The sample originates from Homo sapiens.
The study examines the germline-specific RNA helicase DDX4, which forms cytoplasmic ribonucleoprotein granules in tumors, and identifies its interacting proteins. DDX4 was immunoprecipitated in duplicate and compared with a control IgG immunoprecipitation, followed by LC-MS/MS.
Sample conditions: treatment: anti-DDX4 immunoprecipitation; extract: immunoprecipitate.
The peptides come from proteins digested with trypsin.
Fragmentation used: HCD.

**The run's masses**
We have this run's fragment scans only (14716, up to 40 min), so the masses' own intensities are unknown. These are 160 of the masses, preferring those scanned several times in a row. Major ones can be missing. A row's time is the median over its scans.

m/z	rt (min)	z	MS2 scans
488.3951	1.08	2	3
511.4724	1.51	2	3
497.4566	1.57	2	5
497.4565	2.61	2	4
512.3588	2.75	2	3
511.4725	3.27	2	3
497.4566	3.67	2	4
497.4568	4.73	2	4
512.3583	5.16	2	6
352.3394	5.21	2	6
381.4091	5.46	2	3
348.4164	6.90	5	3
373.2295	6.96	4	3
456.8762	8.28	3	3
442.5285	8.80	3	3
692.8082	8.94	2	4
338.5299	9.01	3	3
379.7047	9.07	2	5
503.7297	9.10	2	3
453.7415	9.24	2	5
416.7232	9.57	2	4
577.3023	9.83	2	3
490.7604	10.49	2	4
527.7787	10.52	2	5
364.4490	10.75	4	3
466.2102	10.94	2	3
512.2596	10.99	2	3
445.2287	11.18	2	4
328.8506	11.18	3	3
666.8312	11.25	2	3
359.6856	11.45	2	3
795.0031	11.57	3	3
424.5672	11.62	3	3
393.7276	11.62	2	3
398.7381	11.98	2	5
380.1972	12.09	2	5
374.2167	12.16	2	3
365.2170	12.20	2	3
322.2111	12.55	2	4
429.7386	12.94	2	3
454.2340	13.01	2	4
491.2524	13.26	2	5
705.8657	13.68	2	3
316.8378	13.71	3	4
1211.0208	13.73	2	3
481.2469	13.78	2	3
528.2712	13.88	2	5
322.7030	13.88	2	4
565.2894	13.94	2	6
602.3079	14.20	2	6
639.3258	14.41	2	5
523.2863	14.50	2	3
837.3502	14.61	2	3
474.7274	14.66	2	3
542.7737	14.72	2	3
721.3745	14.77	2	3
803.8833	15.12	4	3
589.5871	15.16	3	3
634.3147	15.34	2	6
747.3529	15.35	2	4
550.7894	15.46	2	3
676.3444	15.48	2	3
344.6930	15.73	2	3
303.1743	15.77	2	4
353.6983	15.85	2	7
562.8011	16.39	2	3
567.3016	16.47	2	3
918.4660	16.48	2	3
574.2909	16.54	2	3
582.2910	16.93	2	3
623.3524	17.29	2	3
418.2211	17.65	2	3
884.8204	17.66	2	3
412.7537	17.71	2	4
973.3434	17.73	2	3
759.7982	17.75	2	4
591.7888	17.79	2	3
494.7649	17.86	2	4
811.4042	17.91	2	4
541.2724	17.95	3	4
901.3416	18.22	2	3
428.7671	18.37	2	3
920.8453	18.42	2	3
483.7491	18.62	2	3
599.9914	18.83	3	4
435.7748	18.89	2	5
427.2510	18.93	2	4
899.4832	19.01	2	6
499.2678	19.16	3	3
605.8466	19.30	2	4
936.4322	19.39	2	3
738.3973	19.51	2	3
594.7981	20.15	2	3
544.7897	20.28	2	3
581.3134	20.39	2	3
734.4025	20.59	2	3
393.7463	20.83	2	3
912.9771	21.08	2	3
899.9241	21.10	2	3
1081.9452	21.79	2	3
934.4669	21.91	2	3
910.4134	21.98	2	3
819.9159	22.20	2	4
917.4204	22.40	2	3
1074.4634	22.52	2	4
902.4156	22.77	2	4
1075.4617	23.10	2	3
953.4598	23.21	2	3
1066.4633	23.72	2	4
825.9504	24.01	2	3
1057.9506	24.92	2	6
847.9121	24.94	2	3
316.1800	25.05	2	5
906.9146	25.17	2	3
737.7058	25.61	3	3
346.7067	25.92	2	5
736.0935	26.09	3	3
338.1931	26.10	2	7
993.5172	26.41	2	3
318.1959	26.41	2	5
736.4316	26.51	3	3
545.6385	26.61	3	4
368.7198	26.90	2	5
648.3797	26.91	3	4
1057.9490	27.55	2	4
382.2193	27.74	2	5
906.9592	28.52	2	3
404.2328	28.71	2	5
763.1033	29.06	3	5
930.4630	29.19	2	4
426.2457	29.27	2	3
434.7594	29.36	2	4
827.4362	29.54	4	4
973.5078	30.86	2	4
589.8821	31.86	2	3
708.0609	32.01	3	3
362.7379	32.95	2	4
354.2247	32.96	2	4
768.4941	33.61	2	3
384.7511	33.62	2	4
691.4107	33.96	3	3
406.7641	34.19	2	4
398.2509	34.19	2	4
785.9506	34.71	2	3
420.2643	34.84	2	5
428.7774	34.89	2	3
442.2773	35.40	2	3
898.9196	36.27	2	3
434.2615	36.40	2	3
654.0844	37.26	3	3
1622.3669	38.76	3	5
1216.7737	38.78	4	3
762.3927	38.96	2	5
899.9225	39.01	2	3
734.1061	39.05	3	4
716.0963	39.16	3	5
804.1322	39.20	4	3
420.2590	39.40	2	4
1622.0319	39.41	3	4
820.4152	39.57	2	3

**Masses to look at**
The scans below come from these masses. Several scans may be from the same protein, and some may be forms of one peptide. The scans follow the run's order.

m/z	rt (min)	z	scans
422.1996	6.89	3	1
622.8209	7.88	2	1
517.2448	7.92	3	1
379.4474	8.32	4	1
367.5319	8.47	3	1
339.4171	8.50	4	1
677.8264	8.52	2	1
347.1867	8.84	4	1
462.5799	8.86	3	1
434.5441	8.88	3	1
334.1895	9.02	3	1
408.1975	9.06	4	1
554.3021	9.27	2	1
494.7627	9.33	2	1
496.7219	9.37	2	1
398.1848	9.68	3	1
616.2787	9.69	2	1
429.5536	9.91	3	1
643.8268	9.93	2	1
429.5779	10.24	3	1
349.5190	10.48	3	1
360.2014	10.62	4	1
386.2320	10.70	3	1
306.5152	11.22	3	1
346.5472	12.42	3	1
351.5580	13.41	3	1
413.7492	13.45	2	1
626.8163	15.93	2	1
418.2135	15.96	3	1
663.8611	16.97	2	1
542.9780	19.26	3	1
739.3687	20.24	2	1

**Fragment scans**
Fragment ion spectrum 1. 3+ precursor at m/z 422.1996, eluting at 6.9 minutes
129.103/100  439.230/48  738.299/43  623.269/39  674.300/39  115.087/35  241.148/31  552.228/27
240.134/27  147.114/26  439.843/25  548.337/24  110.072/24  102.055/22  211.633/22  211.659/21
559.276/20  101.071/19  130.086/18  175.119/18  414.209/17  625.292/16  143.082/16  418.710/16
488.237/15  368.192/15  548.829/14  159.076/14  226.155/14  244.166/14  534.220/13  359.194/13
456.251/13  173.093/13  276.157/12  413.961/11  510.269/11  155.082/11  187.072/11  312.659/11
Peak annotations: 101.071 = a1, 102.055 = immonium E, 129.103 = y1-18, 130.086 = y1-17, 147.114 = y1, 240.134 = b2-17, 276.157 = y2, 312.659 = b6-18^2, 359.194 = y3-64, 368.192 = b3-17, 439.230 = b4-17, 456.251 = b4, 488.237 = y4-64, 510.269 = b5-17, 534.220 = y4-18, 552.228 = y4, 559.276 = y5-64, 623.269 = y5, 625.292 = b6-17, 674.300 = y6-64, 738.299 = y6
Peptide call: QKQAADAEM[Oxidation]EK
Match confidence: very high
Source protein: Plectin (PLEC, Q15149)

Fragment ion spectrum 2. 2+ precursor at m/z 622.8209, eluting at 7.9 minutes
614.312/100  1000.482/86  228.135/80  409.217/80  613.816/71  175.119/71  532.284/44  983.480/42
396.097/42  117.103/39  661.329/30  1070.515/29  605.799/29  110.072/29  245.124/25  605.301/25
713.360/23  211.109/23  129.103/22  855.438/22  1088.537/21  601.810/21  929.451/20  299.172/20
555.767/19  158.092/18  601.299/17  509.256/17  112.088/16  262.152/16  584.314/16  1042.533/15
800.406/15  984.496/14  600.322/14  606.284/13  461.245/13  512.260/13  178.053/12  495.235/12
Peak annotations: 112.088 = immonium R-17, 158.092 = y1-17, 175.119 = y1, 211.109 = b2-17, 228.135 = b2, 245.124 = y2-17, 262.152 = y2, 299.172 = b3, 409.217 = y7^2, 461.245 = y4, 509.256 = y9^2, 532.284 = y5, 584.314 = b5, 613.816 = p-18^2, 614.312 = p-17^2, 661.329 = y6, 713.360 = b6, 800.406 = y7-17, 855.438 = b8, 929.451 = y8-17, 983.480 = b9, 1000.482 = y9-17, 1042.533 = a10, 1070.515 = b10
Peptide call: VQAEREAAQSR
Match confidence: very high
Source protein: Plectin (PLEC, Q15149)

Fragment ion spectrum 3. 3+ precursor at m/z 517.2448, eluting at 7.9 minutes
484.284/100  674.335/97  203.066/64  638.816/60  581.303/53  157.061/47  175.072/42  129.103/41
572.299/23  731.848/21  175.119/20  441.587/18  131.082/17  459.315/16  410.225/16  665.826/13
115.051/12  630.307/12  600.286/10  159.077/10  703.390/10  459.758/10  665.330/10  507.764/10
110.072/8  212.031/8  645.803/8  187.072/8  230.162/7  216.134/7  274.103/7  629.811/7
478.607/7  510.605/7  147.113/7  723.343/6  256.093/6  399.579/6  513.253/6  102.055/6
Peak annotations: 102.055 = immonium E, 131.082 = internal-SA-28, 159.077 = internal-SA, 175.072 = a2, 175.119 = y1, 187.072 = internal-DA, 203.066 = b2, 230.162 = y3^2, 256.093 = b3-18, 274.103 = b3, 410.225 = y7^2, 459.315 = y3, 459.758 = y8^2, 572.299 = y10-18^2, 581.303 = y10^2, 629.811 = y11-18^2, 630.307 = y11-17^2, 638.816 = y11^2, 665.330 = y12-18^2, 665.826 = y12-17^2, 674.335 = y12^2, 731.848 = y13^2
Peptide call: SDADENVSASDKRR
Match confidence: very high
Source protein: DNA repair protein RAD50 (RAD50, Q92878)

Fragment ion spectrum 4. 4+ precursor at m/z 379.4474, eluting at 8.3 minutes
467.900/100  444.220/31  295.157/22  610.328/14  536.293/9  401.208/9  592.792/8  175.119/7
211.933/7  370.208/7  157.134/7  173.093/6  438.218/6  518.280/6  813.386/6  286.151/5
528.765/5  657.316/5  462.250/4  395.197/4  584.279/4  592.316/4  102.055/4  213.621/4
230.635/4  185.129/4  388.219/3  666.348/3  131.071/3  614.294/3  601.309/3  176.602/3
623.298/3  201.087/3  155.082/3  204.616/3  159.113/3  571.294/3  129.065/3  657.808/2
Peak annotations: 102.055 = immonium E, 157.134 = a2, 173.093 = internal-AE-28, 175.119 = y1, 185.129 = b2, 201.087 = internal-AE, 230.635 = y3^2, 286.151 = y2-18, 295.157 = y4^2, 395.197 = y6^2, 401.208 = y9^3, 444.220 = y10^3, 467.900 = y11^3, 528.765 = y8-17^2, 571.294 = y4-18, 592.792 = y9-17^2, 601.309 = y9^2, 657.316 = y10-17^2
Peptide call: LAEQQRAEERER
Match confidence: very high
Source protein: Plectin (PLEC, Q15149)

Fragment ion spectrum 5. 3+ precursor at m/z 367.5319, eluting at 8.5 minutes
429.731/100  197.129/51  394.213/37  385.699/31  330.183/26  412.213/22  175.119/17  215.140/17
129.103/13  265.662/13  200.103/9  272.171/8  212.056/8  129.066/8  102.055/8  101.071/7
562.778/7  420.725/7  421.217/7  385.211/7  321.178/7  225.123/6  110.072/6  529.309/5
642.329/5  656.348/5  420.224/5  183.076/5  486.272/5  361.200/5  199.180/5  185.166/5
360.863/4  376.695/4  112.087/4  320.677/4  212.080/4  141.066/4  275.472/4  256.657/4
Peak annotations: 101.071 = immonium Q, 102.055 = a1, 112.087 = immonium R-17, 175.119 = y1, 200.103 = internal-AQ, 215.140 = a2, 225.123 = b2-18, 265.662 = y4^2, 321.178 = y5-18^2, 330.183 = y5^2, 385.211 = y6-18^2, 385.699 = y6-17^2, 394.213 = y6^2, 420.725 = y7-18^2, 421.217 = y7-17^2, 429.731 = y7^2, 486.272 = y8^2, 642.329 = y5-17
Peptide call: ELAQEQARR
Match confidence: very high
Source protein: Plectin (PLEC, Q15149)

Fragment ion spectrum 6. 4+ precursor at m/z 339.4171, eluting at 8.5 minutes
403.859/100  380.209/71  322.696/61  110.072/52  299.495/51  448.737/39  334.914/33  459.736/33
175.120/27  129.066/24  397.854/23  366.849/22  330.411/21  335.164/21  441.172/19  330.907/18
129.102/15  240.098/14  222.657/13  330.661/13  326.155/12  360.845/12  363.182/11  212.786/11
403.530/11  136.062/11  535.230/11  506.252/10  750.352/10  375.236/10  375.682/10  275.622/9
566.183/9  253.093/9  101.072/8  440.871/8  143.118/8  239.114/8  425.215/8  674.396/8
Peak annotations: 101.072 = a1, 110.072 = immonium H, 175.120 = y1, 222.657 = y3^2, 239.114 = b2-18, 240.098 = b2-17, 253.093 = internal-DH, 299.495 = y7^3, 322.696 = y5^2, 334.914 = p-18^4, 335.164 = p-17^4, 366.849 = y9^3, 380.209 = y6^2, 441.172 = b4-18, 448.737 = y7^2, 506.252 = y8^2
Peptide call: QQSDHDAERLR
Match confidence: very high
Source protein: Plectin (PLEC, Q15149)

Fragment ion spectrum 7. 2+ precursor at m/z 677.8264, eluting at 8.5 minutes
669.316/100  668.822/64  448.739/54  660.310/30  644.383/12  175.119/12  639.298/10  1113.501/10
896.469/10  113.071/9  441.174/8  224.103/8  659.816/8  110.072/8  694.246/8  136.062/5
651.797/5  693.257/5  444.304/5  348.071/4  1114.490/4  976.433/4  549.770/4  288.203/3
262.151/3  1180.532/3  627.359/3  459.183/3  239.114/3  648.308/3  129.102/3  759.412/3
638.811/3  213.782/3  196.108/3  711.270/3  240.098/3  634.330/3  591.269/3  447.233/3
Peak annotations: 110.072 = immonium H, 175.119 = y1, 239.114 = b2-18, 240.098 = b2-17, 288.203 = y2, 441.174 = b4-18, 444.304 = y3, 448.739 = y7^2, 459.183 = b4, 549.770 = y9^2, 627.359 = y5-17, 644.383 = y5, 668.822 = p-18^2, 669.316 = p-17^2, 693.257 = b6-18, 694.246 = b6-17, 711.270 = b6, 759.412 = y6, 896.469 = y7, 1180.532 = b10
Peptide call: QQSDHDAERLR
Match confidence: very high
Source protein: Plectin (PLEC, Q15149)

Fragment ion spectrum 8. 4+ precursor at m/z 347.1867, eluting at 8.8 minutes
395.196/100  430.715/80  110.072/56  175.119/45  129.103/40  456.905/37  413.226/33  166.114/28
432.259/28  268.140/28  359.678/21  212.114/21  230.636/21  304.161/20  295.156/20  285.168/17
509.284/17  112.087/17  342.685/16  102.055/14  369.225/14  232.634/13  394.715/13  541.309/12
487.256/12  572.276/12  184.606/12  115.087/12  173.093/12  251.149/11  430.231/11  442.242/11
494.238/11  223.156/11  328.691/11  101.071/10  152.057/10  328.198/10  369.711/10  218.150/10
Peak annotations: 101.071 = a1, 102.055 = immonium E, 112.087 = immonium R-17, 166.114 = y2^2, 175.119 = y1, 230.636 = y3^2, 268.140 = b2-17, 285.168 = b2, 295.156 = y4^2, 342.685 = p-18^4, 359.678 = y5^2, 395.196 = y6^2, 413.226 = b3, 430.715 = y7^2, 487.256 = y8^2, 509.284 = b4-17, 572.276 = y4-17
Peptide call: QRQLAAEEERR
Match confidence: very high
Source protein: Plectin (PLEC, Q15149)

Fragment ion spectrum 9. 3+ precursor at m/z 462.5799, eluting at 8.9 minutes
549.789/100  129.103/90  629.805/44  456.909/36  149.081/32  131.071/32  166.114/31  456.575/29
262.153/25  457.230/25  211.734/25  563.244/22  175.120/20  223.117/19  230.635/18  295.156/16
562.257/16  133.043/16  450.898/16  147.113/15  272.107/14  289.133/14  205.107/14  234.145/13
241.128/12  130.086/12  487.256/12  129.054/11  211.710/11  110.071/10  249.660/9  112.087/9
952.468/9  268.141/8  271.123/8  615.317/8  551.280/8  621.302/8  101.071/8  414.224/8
The same neutral mass as scan 8, at another charge and at about the same time. Recurring here: that scan's y1, y2^2, y3^2, y4^2 and y8^2.
Peak annotations: 101.071 = a1, 112.087 = immonium R-17, 166.114 = y2^2, 175.120 = y1, 230.635 = y3^2, 268.141 = b2-17, 295.156 = y4^2, 456.575 = p-18^3, 456.909 = p-17^3, 487.256 = y8^2, 551.280 = y9^2
Peptide call: QRQLAAEEERR
Match confidence: very high
Source protein: Plectin (PLEC, Q15149)

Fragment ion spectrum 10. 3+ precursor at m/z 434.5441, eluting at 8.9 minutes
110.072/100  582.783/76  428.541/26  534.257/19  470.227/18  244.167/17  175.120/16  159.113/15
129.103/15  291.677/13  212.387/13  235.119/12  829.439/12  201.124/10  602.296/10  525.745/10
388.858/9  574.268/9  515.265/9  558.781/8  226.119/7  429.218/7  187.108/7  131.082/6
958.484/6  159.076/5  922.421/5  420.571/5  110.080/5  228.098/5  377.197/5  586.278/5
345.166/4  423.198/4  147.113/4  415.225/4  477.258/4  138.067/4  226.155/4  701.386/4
Peak annotations: 110.072 = immonium H, 175.120 = y1, 226.119 = internal-PQ, 235.119 = b2, 345.166 = b3-18, 377.197 = y5^2, 388.858 = y9^3, 428.541 = p-18^3, 470.227 = y7^2, 477.258 = y3-17, 525.745 = y8-17^2, 534.257 = y8^2, 574.268 = y9-17^2, 582.783 = y9^2, 922.421 = y7-17
Peptide call: HPQGEQMYRR
Match confidence: very high
Source protein: Plectin (PLEC, Q15149)

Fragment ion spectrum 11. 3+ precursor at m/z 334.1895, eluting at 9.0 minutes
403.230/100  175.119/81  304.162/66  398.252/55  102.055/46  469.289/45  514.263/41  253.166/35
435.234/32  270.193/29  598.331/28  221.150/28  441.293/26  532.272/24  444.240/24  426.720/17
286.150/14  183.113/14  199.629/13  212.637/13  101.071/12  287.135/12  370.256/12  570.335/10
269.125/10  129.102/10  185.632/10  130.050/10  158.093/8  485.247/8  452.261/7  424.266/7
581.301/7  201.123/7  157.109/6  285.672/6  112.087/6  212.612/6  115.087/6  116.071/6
Peak annotations: 101.071 = immonium Q, 102.055 = immonium E, 112.087 = immonium R-17, 157.109 = y1-18, 158.093 = y1-17, 175.119 = y1, 199.629 = b3^2, 253.166 = b2-17, 270.193 = b2, 286.150 = y2-18, 287.135 = y2-17, 304.162 = y2, 370.256 = a3, 398.252 = b3, 403.230 = y3, 435.234 = y7-18^2, 441.293 = a4, 444.240 = y7^2, 452.261 = b4-17, 469.289 = b4, 485.247 = internal-RQAE, 514.263 = y4-18, 532.272 = y4, 570.335 = a5, 581.301 = b5-17, 598.331 = b5
Peptide call: LRQAEVER
Match confidence: very high
Source protein: Plectin (PLEC, Q15149)

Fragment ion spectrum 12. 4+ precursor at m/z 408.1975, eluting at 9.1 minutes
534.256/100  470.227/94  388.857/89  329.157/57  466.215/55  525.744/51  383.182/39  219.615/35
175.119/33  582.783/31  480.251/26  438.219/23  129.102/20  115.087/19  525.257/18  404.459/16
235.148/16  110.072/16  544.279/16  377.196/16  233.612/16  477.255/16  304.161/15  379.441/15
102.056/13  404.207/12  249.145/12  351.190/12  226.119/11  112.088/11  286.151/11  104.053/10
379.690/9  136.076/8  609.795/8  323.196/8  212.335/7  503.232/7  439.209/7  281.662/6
Relative to scan 10, the neutral mass is about 328.15 Da heavier. Recurring here: scan 10's y1, y5^2, y7^2, y8^2, y9^2 and y9^3.
Peak annotations: 102.056 = immonium E, 104.053 = immonium M, 110.072 = immonium H, 112.088 = immonium R-17, 136.076 = immonium Y, 175.119 = y1, 226.119 = internal-PQ, 233.612 = b4^2, 329.157 = b3, 351.190 = internal-GRH, 377.196 = y5^2, 379.441 = y12^4, 379.690 = y12^4 M+1, 388.857 = y9^3, 438.219 = a4, 466.215 = b4, 470.227 = y7^2, 477.255 = y3-17, 503.232 = b9^2, 525.744 = y8-17^2, 534.256 = y8^2, 582.783 = y9^2
Peptide call: DGRHPQGEQMYRR
Match confidence: very high
Source protein: Plectin (PLEC, Q15149)

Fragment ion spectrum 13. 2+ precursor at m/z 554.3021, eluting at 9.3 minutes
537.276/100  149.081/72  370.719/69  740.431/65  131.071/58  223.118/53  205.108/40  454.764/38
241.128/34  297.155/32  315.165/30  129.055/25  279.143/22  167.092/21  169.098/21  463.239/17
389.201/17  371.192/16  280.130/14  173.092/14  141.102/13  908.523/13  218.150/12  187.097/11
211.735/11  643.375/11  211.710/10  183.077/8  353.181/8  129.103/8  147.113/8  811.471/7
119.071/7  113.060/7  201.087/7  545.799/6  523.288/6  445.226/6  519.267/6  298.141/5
Peak annotations: none made
Peptide call: unknown

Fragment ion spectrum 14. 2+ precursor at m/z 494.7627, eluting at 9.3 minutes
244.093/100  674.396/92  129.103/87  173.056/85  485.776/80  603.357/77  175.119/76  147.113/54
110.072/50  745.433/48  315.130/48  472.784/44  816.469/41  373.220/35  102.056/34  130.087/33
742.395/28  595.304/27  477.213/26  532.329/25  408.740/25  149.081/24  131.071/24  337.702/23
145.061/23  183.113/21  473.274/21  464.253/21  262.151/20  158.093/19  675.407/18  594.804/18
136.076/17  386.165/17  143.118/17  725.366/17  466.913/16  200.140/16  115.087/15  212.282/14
Peak annotations: 102.056 = immonium E, 145.061 = a1, 158.093 = y1-17, 173.056 = b1, 175.119 = y1, 244.093 = b2, 315.130 = b3, 337.702 = y6^2, 373.220 = y7^2, 386.165 = b4, 408.740 = y8^2, 603.357 = y5, 674.396 = y6, 745.433 = y7, 816.469 = y8
Peptide call: [Carbamyl]-EAAAATQKR
Match confidence: high
Source protein: Plectin (PLEC, Q15149)

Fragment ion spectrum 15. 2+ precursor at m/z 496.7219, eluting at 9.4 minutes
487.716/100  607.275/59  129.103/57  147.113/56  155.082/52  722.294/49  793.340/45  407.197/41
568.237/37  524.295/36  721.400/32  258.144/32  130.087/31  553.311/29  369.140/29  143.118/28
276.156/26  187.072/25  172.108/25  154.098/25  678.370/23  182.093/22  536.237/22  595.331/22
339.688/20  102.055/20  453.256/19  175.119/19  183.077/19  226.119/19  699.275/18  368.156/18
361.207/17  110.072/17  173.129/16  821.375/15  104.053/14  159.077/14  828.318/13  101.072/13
Peak annotations: 101.072 = a1, 102.055 = immonium E, 104.053 = immonium M, 129.103 = y1-18, 130.087 = y1-17, 147.113 = y1, 159.077 = internal-AD-28, 172.108 = a2, 182.093 = b2-18, 183.077 = b2-17, 187.072 = internal-AD, 258.144 = y2-18, 276.156 = y2, 368.156 = b4-18, 369.140 = b4-17, 407.197 = y3, 487.716 = p-18^2, 536.237 = y4, 568.237 = b6-18, 607.275 = y5, 699.275 = b7-18, 722.294 = y6, 793.340 = y7, 828.318 = b8-18
Peptide call: QAADAEMEK
Match confidence: very high
Source protein: Plectin (PLEC, Q15149)

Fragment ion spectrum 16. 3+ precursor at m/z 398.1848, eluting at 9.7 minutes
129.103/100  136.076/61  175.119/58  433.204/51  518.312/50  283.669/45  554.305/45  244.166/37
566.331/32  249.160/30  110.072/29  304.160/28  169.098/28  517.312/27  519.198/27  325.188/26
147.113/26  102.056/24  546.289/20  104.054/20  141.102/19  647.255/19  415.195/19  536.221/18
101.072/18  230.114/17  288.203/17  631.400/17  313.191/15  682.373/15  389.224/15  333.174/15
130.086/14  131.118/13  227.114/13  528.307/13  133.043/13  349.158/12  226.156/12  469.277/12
Peak annotations: 101.072 = immonium Q, 102.056 = immonium E, 133.043 = immonium C(cam), 175.119 = y1, 227.114 = b2-17, 304.160 = y2, 415.195 = y3-18, 433.204 = y3, 519.198 = b4, 546.289 = y4, 647.255 = b5
Peptide call: SRC[Carbamidomethyl]DQLEER
Match confidence: very high
Source protein: LINE-1 retrotransposable element ORF1 protein (L1RE1, Q9UN81)

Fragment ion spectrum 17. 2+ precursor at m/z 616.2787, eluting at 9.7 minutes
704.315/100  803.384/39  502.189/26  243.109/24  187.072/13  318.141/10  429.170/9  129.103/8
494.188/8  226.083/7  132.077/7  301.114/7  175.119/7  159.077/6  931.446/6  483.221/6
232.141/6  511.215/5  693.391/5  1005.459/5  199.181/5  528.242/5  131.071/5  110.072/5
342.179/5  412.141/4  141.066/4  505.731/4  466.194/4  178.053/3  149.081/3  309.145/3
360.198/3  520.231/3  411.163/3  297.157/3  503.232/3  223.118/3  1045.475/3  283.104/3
Peak annotations: 159.077 = a2, 175.119 = y1, 187.072 = b2, 232.141 = y2, 243.109 = internal-NQ, 283.104 = b3-18, 301.114 = b3, 309.145 = y5^2, 342.179 = internal-NQV, 360.198 = y3, 411.163 = b4-18, 429.170 = b4, 511.215 = b5-17, 520.231 = y4, 528.242 = b5, 704.315 = y6, 803.384 = y7, 931.446 = y8
Peptide call: GENQVSPC[Carbamidomethyl]QGR
Match confidence: very high
Source protein: Urea transporter 1 (SLC14A1, Q13336)

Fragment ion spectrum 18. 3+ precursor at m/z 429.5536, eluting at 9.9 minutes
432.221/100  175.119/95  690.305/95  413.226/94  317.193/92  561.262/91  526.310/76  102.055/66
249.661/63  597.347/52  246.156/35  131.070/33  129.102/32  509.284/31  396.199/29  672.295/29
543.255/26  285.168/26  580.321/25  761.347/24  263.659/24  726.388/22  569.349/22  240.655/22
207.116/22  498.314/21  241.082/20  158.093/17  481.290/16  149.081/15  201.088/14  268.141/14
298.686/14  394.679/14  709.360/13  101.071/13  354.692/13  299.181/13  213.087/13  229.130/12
Peak annotations: 101.071 = a1, 102.055 = immonium E, 158.093 = y1-17, 175.119 = y1, 201.088 = internal-AE, 207.116 = b3^2, 229.130 = y2-17, 246.156 = y2, 263.659 = b4^2, 268.141 = b2-17, 285.168 = b2, 299.181 = y3-18, 317.193 = y3, 354.692 = b6-18^2, 396.199 = b3-17, 413.226 = b3, 432.221 = y4, 498.314 = a4, 509.284 = b4-17, 526.310 = b4, 543.255 = y5-18, 561.262 = y5, 569.349 = a5, 580.321 = b5-17, 597.347 = b5, 672.295 = y6-18, 690.305 = y6, 709.360 = b6-17, 726.388 = b6, 761.347 = y7
Peptide call: QRQLAEEDAAR
Match confidence: very high
Source protein: Plectin (PLEC, Q15149)

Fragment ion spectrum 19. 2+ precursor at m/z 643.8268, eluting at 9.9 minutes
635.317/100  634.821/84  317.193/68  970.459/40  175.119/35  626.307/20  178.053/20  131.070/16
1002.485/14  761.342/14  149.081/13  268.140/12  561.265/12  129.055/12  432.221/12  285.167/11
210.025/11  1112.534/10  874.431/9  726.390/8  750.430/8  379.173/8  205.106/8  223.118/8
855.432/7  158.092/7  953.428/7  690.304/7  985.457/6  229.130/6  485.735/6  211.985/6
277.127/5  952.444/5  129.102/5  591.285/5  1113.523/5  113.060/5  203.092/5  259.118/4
The same neutral mass as scan 18, at another charge and at about the same time. Shared peaks include scan 18's b2, b6, y1, y3, y4, y5, y6 and y7.
Peak annotations: 158.092 = y1-17, 175.119 = y1, 229.130 = y2-17, 268.140 = b2-17, 285.167 = b2, 317.193 = y3, 432.221 = y4, 485.735 = b8^2, 561.265 = y5, 634.821 = p-18^2, 635.317 = p-17^2, 690.304 = y6, 726.390 = b6, 761.342 = y7, 855.432 = b7, 874.431 = y8, 952.444 = b8-18, 953.428 = b8-17, 970.459 = b8, 985.457 = y9-17, 1002.485 = y9, 1112.534 = b10
Peptide call: QRQLAEEDAAR
Match confidence: very high
Source protein: Plectin (PLEC, Q15149)

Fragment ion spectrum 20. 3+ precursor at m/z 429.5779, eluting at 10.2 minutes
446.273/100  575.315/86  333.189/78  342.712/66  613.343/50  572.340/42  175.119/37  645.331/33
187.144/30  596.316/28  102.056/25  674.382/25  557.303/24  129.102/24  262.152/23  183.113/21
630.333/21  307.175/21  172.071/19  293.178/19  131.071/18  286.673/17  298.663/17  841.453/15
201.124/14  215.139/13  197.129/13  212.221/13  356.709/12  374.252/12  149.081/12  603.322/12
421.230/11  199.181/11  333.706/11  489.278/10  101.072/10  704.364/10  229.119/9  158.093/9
Peak annotations: 101.072 = immonium Q, 102.056 = immonium E, 158.093 = y1-17, 175.119 = y1, 201.124 = internal-EV-28, 229.119 = internal-EV, 262.152 = y2, 298.663 = b5-17^2, 307.175 = b5^2, 333.189 = y3, 356.709 = b6^2, 421.230 = b7^2, 446.273 = y4, 557.303 = y5-18, 575.315 = y5, 596.316 = b5-17, 613.343 = b5, 674.382 = y6, 841.453 = b7
Peptide call: KRQAEVELASR
Match confidence: very high
Source protein: Plectin (PLEC, Q15149)

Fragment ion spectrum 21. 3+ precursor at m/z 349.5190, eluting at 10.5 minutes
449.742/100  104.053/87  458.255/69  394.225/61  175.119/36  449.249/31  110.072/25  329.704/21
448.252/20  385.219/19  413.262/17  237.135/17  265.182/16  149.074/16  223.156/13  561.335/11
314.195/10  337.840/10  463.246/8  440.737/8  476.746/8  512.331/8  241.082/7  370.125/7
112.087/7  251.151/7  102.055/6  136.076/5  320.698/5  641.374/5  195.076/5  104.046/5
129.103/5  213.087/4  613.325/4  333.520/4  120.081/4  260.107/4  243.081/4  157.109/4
Peak annotations: 102.055 = immonium E, 104.053 = immonium M, 112.087 = immonium R-17, 157.109 = y1-18, 175.119 = y1, 243.081 = b2-17, 260.107 = b2, 265.182 = y4^2, 314.195 = y2-17, 320.698 = y5-18^2, 329.704 = y5^2, 385.219 = y6-18^2, 394.225 = y6^2, 413.262 = y3-17, 449.249 = y7-18^2, 449.742 = y7-17^2, 458.255 = y7^2, 512.331 = y4-17, 641.374 = y5-17
Peptide call: MQEEVVRR
Match confidence: very high
Source protein: Plectin (PLEC, Q15149)

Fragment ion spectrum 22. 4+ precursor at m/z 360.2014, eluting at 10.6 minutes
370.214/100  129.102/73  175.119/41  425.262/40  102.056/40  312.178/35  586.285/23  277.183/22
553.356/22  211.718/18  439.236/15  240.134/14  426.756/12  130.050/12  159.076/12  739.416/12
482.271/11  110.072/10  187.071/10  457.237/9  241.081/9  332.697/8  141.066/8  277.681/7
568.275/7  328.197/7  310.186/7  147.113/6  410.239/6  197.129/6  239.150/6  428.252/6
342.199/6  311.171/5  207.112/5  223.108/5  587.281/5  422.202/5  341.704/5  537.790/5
Peak annotations: 102.056 = immonium E, 110.072 = immonium H, 159.076 = internal-GE-28, 175.119 = y1, 187.071 = internal-GE, 239.150 = b2-18, 240.134 = b2-17, 277.183 = y4^2, 310.186 = b3-18, 311.171 = b3-17, 312.178 = y2, 328.197 = b3, 332.697 = y5-18^2, 341.704 = y5^2, 370.214 = y6^2, 425.262 = y3, 426.756 = y7^2, 428.252 = internal-IGEK, 457.237 = b4, 482.271 = y8-18^2, 553.356 = y4, 568.275 = b5-18, 586.285 = b5, 739.416 = y6
Peptide call: KQAEEIGEKLHR
Match confidence: very high
Source protein: Plectin (PLEC, Q15149)

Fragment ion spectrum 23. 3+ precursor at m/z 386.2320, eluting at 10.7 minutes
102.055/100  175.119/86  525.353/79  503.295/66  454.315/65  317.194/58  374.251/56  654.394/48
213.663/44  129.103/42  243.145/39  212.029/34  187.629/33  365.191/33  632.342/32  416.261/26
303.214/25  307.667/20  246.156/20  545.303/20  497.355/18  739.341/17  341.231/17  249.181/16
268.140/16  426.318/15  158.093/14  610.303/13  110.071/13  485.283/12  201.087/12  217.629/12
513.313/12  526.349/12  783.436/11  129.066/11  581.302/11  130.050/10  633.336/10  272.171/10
Peak annotations: 102.055 = immonium E, 158.093 = y1-17, 175.119 = y1, 187.629 = y3^2, 201.087 = internal-AE, 243.145 = y4-18^2, 303.214 = y2, 307.667 = y5-18^2, 341.231 = b3, 374.251 = y3, 426.318 = a4, 454.315 = b4, 485.283 = y4-18, 497.355 = a5, 503.295 = y4, 525.353 = b5, 632.342 = y5, 654.394 = b6, 783.436 = b7
Peptide call: LRALAEEAKR
Match confidence: very high
Source protein: Plectin (PLEC, Q15149)

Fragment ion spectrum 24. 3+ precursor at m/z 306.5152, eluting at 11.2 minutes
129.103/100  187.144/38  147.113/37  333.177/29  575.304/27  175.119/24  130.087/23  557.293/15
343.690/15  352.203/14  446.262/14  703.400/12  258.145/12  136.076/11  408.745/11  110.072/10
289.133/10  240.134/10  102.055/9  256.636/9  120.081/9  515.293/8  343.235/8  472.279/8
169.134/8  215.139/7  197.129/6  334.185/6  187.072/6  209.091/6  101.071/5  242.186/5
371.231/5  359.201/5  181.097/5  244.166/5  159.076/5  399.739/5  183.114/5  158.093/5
Peak annotations: 102.055 = immonium E, 129.103 = y1-18, 130.087 = y1-17, 147.113 = y1, 159.076 = internal-GE-28, 187.072 = internal-GE, 187.144 = a2, 197.129 = b2-18, 215.139 = b2, 242.186 = internal-LK, 258.145 = y2-18, 333.177 = y3, 343.235 = b3, 343.690 = y6-17^2, 352.203 = y6^2, 371.231 = internal-LKE, 399.739 = y7-18^2, 408.745 = y7^2, 446.262 = y4, 472.279 = b4, 557.293 = y5-18, 575.304 = y5, 703.400 = y6
Peptide call: TLKELGEK
Match confidence: very high
Source protein: RNA-binding protein 27 (RBM27, Q9P2N5)

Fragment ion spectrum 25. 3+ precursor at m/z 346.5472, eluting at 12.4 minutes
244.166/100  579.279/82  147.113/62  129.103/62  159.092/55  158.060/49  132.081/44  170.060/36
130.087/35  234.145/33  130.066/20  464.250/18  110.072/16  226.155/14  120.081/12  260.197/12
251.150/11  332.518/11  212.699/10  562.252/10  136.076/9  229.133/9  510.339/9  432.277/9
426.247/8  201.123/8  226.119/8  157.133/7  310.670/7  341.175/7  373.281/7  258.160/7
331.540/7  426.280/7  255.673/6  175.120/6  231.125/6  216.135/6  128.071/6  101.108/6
Peak annotations: 101.108 = immonium K, 110.072 = immonium H, 129.103 = y1-18, 130.087 = y1-17, 147.113 = y1, 159.092 = immonium W, 255.673 = y4^2, 258.160 = a2, 260.197 = y2, 373.281 = y3, 426.280 = y7^2, 510.339 = y4
Peptide call: WVNKHLIK
Match confidence: very high
Source protein: Plectin (PLEC, Q15149)

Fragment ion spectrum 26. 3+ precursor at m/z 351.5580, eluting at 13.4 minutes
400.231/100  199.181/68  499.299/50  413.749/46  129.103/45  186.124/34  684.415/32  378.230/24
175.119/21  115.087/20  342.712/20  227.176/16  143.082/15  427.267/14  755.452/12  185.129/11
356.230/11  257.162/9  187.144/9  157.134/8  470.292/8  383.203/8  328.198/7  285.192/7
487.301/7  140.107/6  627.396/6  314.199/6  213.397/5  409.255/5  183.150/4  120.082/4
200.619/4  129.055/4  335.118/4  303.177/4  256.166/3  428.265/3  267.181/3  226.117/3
Peak annotations: 115.087 = internal-AA-28, 143.082 = internal-AA, 157.134 = internal-LA-28, 175.119 = y1, 185.129 = internal-LA, 186.124 = internal-GK, 199.181 = a2, 200.619 = y3^2, 226.117 = internal-PQ, 227.176 = b2, 256.166 = internal-LAA, 257.162 = internal-AGK, 285.192 = internal-GKV, 303.177 = y2, 314.199 = y5^2, 328.198 = internal-AAGK, 342.712 = y6^2, 356.230 = internal-AGKV, 378.230 = y7^2, 383.203 = y3-17, 400.231 = y3, 413.749 = y8^2, 470.292 = y9^2, 499.299 = y4, 627.396 = y5, 684.415 = y6, 755.452 = y7
Peptide call: LLAAGKVPQR
Match confidence: very high
Source protein: Plectin (PLEC, Q15149)

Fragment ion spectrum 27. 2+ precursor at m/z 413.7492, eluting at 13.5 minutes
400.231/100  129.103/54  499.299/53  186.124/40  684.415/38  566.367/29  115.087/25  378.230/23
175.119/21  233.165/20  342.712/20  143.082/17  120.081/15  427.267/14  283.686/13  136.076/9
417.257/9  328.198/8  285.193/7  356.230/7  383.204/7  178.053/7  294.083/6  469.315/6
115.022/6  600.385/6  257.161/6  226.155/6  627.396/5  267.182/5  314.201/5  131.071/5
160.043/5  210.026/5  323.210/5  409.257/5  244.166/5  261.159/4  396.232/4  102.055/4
Compared with scan 26, the neutral mass is about 226.17 Da lighter. Recurring here: that scan's y1, y3, y4, y5, y5^2, y6, y6^2 and y7^2.
Peak annotations: 115.087 = a2, 143.082 = b2, 175.119 = y1, 186.124 = internal-GK, 257.161 = internal-AGK, 285.193 = internal-GKV, 314.201 = y5^2, 328.198 = b4, 342.712 = y6^2, 356.230 = internal-AGKV, 378.230 = y7^2, 383.204 = y3-17, 400.231 = y3, 409.257 = b5-18, 427.267 = b5, 499.299 = y4, 627.396 = y5, 684.415 = y6
Peptide call: AAGKVPQR
Match confidence: very high
Source protein: Plectin (PLEC, Q15149)

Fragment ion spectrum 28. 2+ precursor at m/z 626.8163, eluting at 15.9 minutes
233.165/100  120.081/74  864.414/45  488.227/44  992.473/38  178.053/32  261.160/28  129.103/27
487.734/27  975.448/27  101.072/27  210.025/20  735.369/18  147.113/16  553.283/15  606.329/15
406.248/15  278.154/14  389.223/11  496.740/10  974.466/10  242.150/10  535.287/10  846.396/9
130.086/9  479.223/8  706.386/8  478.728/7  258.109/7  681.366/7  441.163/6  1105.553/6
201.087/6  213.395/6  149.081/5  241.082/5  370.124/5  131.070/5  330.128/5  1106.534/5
Peak annotations: 101.072 = immonium Q, 120.081 = immonium F, 129.103 = y1-18, 130.086 = y1-17, 147.113 = y1, 201.087 = internal-EA, 233.165 = a2, 242.150 = internal-LQ, 258.109 = internal-QE, 261.160 = b2, 278.154 = y2, 330.128 = internal-EEA, 389.223 = b3, 406.248 = y3, 487.734 = y8-18^2, 488.227 = y8-17^2, 496.740 = y8^2, 535.287 = y4, 553.283 = y9^2, 606.329 = y5, 735.369 = y6, 846.396 = y7-18, 864.414 = y7, 974.466 = y8-18, 975.448 = y8-17, 992.473 = y8, 1105.553 = y9
Peptide call: FLQEEAEKMK
Match confidence: very high
Source protein: Plectin (PLEC, Q15149)

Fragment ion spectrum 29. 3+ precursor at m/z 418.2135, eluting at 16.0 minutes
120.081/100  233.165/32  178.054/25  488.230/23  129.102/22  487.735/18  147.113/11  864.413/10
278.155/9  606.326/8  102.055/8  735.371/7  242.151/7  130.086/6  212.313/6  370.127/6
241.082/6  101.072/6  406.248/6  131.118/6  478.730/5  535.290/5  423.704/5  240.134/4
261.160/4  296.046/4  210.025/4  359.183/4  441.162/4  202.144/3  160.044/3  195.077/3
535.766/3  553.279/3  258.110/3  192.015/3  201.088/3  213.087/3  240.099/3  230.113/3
Same neutral mass as scan 28, in a different charge state and at about the same time. The peaks in common include that scan's y1, y2, y3, y4, y5, y6, y7 and y9^2.
Peak annotations: 101.072 = immonium Q, 102.055 = immonium E, 120.081 = immonium F, 129.102 = y1-18, 130.086 = y1-17, 147.113 = y1, 201.088 = internal-EA, 230.113 = internal-QE-28, 233.165 = a2, 240.099 = internal-QE-18, 242.151 = internal-LQ, 258.110 = internal-QE, 261.160 = b2, 278.155 = y2, 359.183 = y6-18^2, 406.248 = y3, 423.704 = y7-18^2, 487.735 = y8-18^2, 488.230 = y8-17^2, 535.290 = y4, 553.279 = y9^2, 606.326 = y5, 735.371 = y6, 864.413 = y7
Peptide call: FLQEEAEKMK
Match confidence: very high
Source protein: Plectin (PLEC, Q15149)

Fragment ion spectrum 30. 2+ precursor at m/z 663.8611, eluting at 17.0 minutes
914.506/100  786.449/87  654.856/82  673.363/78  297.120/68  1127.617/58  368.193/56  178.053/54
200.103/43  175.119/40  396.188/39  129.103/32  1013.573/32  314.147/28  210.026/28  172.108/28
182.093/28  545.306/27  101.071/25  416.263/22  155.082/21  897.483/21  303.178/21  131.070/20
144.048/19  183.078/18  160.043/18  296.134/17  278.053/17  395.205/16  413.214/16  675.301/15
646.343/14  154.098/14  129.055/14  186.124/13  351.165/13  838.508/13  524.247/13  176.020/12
Peak annotations: 101.071 = a1, 172.108 = a2, 175.119 = y1, 182.093 = b2-18, 183.078 = b2-17, 200.103 = b2, 296.134 = b3-18, 297.120 = b3-17, 303.178 = y2, 314.147 = b3, 395.205 = b4-18, 396.188 = b4-17, 413.214 = b4, 416.263 = y3, 524.247 = b5-17, 545.306 = y4, 654.856 = p-18^2, 673.363 = y5, 786.449 = y6, 897.483 = y7-17, 914.506 = y7, 1013.573 = y8, 1127.617 = y9
Peptide call: QANVQIQEIQR
Match confidence: very high
Source protein: LINE-1 retrotransposable element ORF1 protein (L1RE1, Q9UN81)

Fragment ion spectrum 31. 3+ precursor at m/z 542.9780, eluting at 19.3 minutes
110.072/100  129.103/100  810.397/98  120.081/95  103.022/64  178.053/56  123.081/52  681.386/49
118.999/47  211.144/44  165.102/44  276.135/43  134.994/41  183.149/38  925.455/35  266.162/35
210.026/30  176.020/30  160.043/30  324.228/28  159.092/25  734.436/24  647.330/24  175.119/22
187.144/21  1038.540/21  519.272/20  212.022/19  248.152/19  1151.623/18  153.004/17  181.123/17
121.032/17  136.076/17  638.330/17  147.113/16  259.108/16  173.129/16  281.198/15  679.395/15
Peak annotations: 110.072 = immonium H, 136.076 = immonium Y, 175.119 = y1, 248.152 = b2-18, 266.162 = b2, 324.228 = internal-PLL, 679.395 = y5, 681.386 = y11^2, 925.455 = y7, 1038.540 = y8, 1151.623 = y9
Peptide call: HKPLLIDMNKVYR
Match confidence: very high
Source protein: Plectin (PLEC, Q15149)

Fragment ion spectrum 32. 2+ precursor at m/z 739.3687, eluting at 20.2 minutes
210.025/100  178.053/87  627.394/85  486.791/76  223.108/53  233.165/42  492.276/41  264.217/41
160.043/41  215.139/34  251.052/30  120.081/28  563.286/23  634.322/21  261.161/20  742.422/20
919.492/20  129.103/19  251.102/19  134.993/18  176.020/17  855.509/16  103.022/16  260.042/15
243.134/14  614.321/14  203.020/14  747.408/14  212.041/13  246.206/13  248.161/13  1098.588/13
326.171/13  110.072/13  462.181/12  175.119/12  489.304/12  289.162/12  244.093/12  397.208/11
Peak annotations: 175.119 = y1, 223.108 = a2, 251.102 = b2, 289.162 = y2, 326.171 = internal-LDP, 614.321 = y10^2, 627.394 = y5, 742.422 = y6, 855.509 = y7, 1098.588 = y9
Peptide call: SYENELDPLKNR
Match confidence: very high
Source protein: DNA repair protein RAD50 (RAD50, Q92878)

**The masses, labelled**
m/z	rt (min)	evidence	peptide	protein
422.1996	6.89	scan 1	QKQAADAEM[Oxidation]EK	PLEC
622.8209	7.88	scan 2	VQAEREAAQSR	PLEC
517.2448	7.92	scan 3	SDADENVSASDKRR	RAD50
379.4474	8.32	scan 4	LAEQQRAEERER	PLEC
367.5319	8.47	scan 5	ELAQEQARR	PLEC
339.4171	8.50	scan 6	QQSDHDAERLR	PLEC
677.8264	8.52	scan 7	QQSDHDAERLR	PLEC
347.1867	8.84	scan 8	QRQLAAEEERR	PLEC
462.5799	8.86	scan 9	QRQLAAEEERR	PLEC
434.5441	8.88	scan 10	HPQGEQMYRR	PLEC
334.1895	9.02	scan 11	LRQAEVER	PLEC
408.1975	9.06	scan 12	DGRHPQGEQMYRR	PLEC
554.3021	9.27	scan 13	not assigned	-
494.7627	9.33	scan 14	[Carbamyl]-EAAAATQKR	PLEC
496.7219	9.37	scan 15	QAADAEMEK	PLEC
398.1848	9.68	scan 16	SRC[Carbamidomethyl]DQLEER	L1RE1
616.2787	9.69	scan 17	GENQVSPC[Carbamidomethyl]QGR	SLC14A1
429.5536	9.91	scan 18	QRQLAEEDAAR	PLEC
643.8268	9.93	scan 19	QRQLAEEDAAR	PLEC
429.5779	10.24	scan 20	KRQAEVELASR	PLEC
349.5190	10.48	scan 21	MQEEVVRR	PLEC
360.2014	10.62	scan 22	KQAEEIGEKLHR	PLEC
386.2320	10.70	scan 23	LRALAEEAKR	PLEC
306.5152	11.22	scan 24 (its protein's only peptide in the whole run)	TLKELGEK	RBM27 (rests on one peptide)
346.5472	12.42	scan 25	WVNKHLIK	PLEC
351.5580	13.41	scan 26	LLAAGKVPQR	PLEC
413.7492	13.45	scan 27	AAGKVPQR	PLEC
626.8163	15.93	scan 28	FLQEEAEKMK	PLEC
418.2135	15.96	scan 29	FLQEEAEKMK	PLEC
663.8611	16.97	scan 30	QANVQIQEIQR	L1RE1
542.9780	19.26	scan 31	HKPLLIDMNKVYR	PLEC
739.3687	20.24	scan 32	SYENELDPLKNR	RAD50

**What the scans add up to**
- Scans 1, 2, 4, 5, 6, 7, 8, 9, 10, 11, 12, 14, 15, 18, 19, 20, 21, 22, 23, 25, 26, 27, 28, 29 and 31: 21 peptides of Plectin (PLEC, Q15149). These scans cover residues 188-195, 337-349, 562-571, 598-610, 1487-1498, 1534-1541, 1647-1657, 1689-1696, 1879-1887, 1943-1963, 2109-2119, 2235-2245, 2296-2306, 2402-2411, 2474-2482, 2545-2556 and 2576-2586 of its 4684 residues.
- Scans 3 and 32: 2 peptides of DNA repair protein RAD50 (RAD50, Q92878). These scans cover residues 243-254 and 1167-1180 of its 1312 residues.
- Scans 16 and 30: 2 peptides of LINE-1 retrotransposable element ORF1 protein (L1RE1, Q9UN81). These scans cover residues 109-117 and 192-202 of its 338 residues.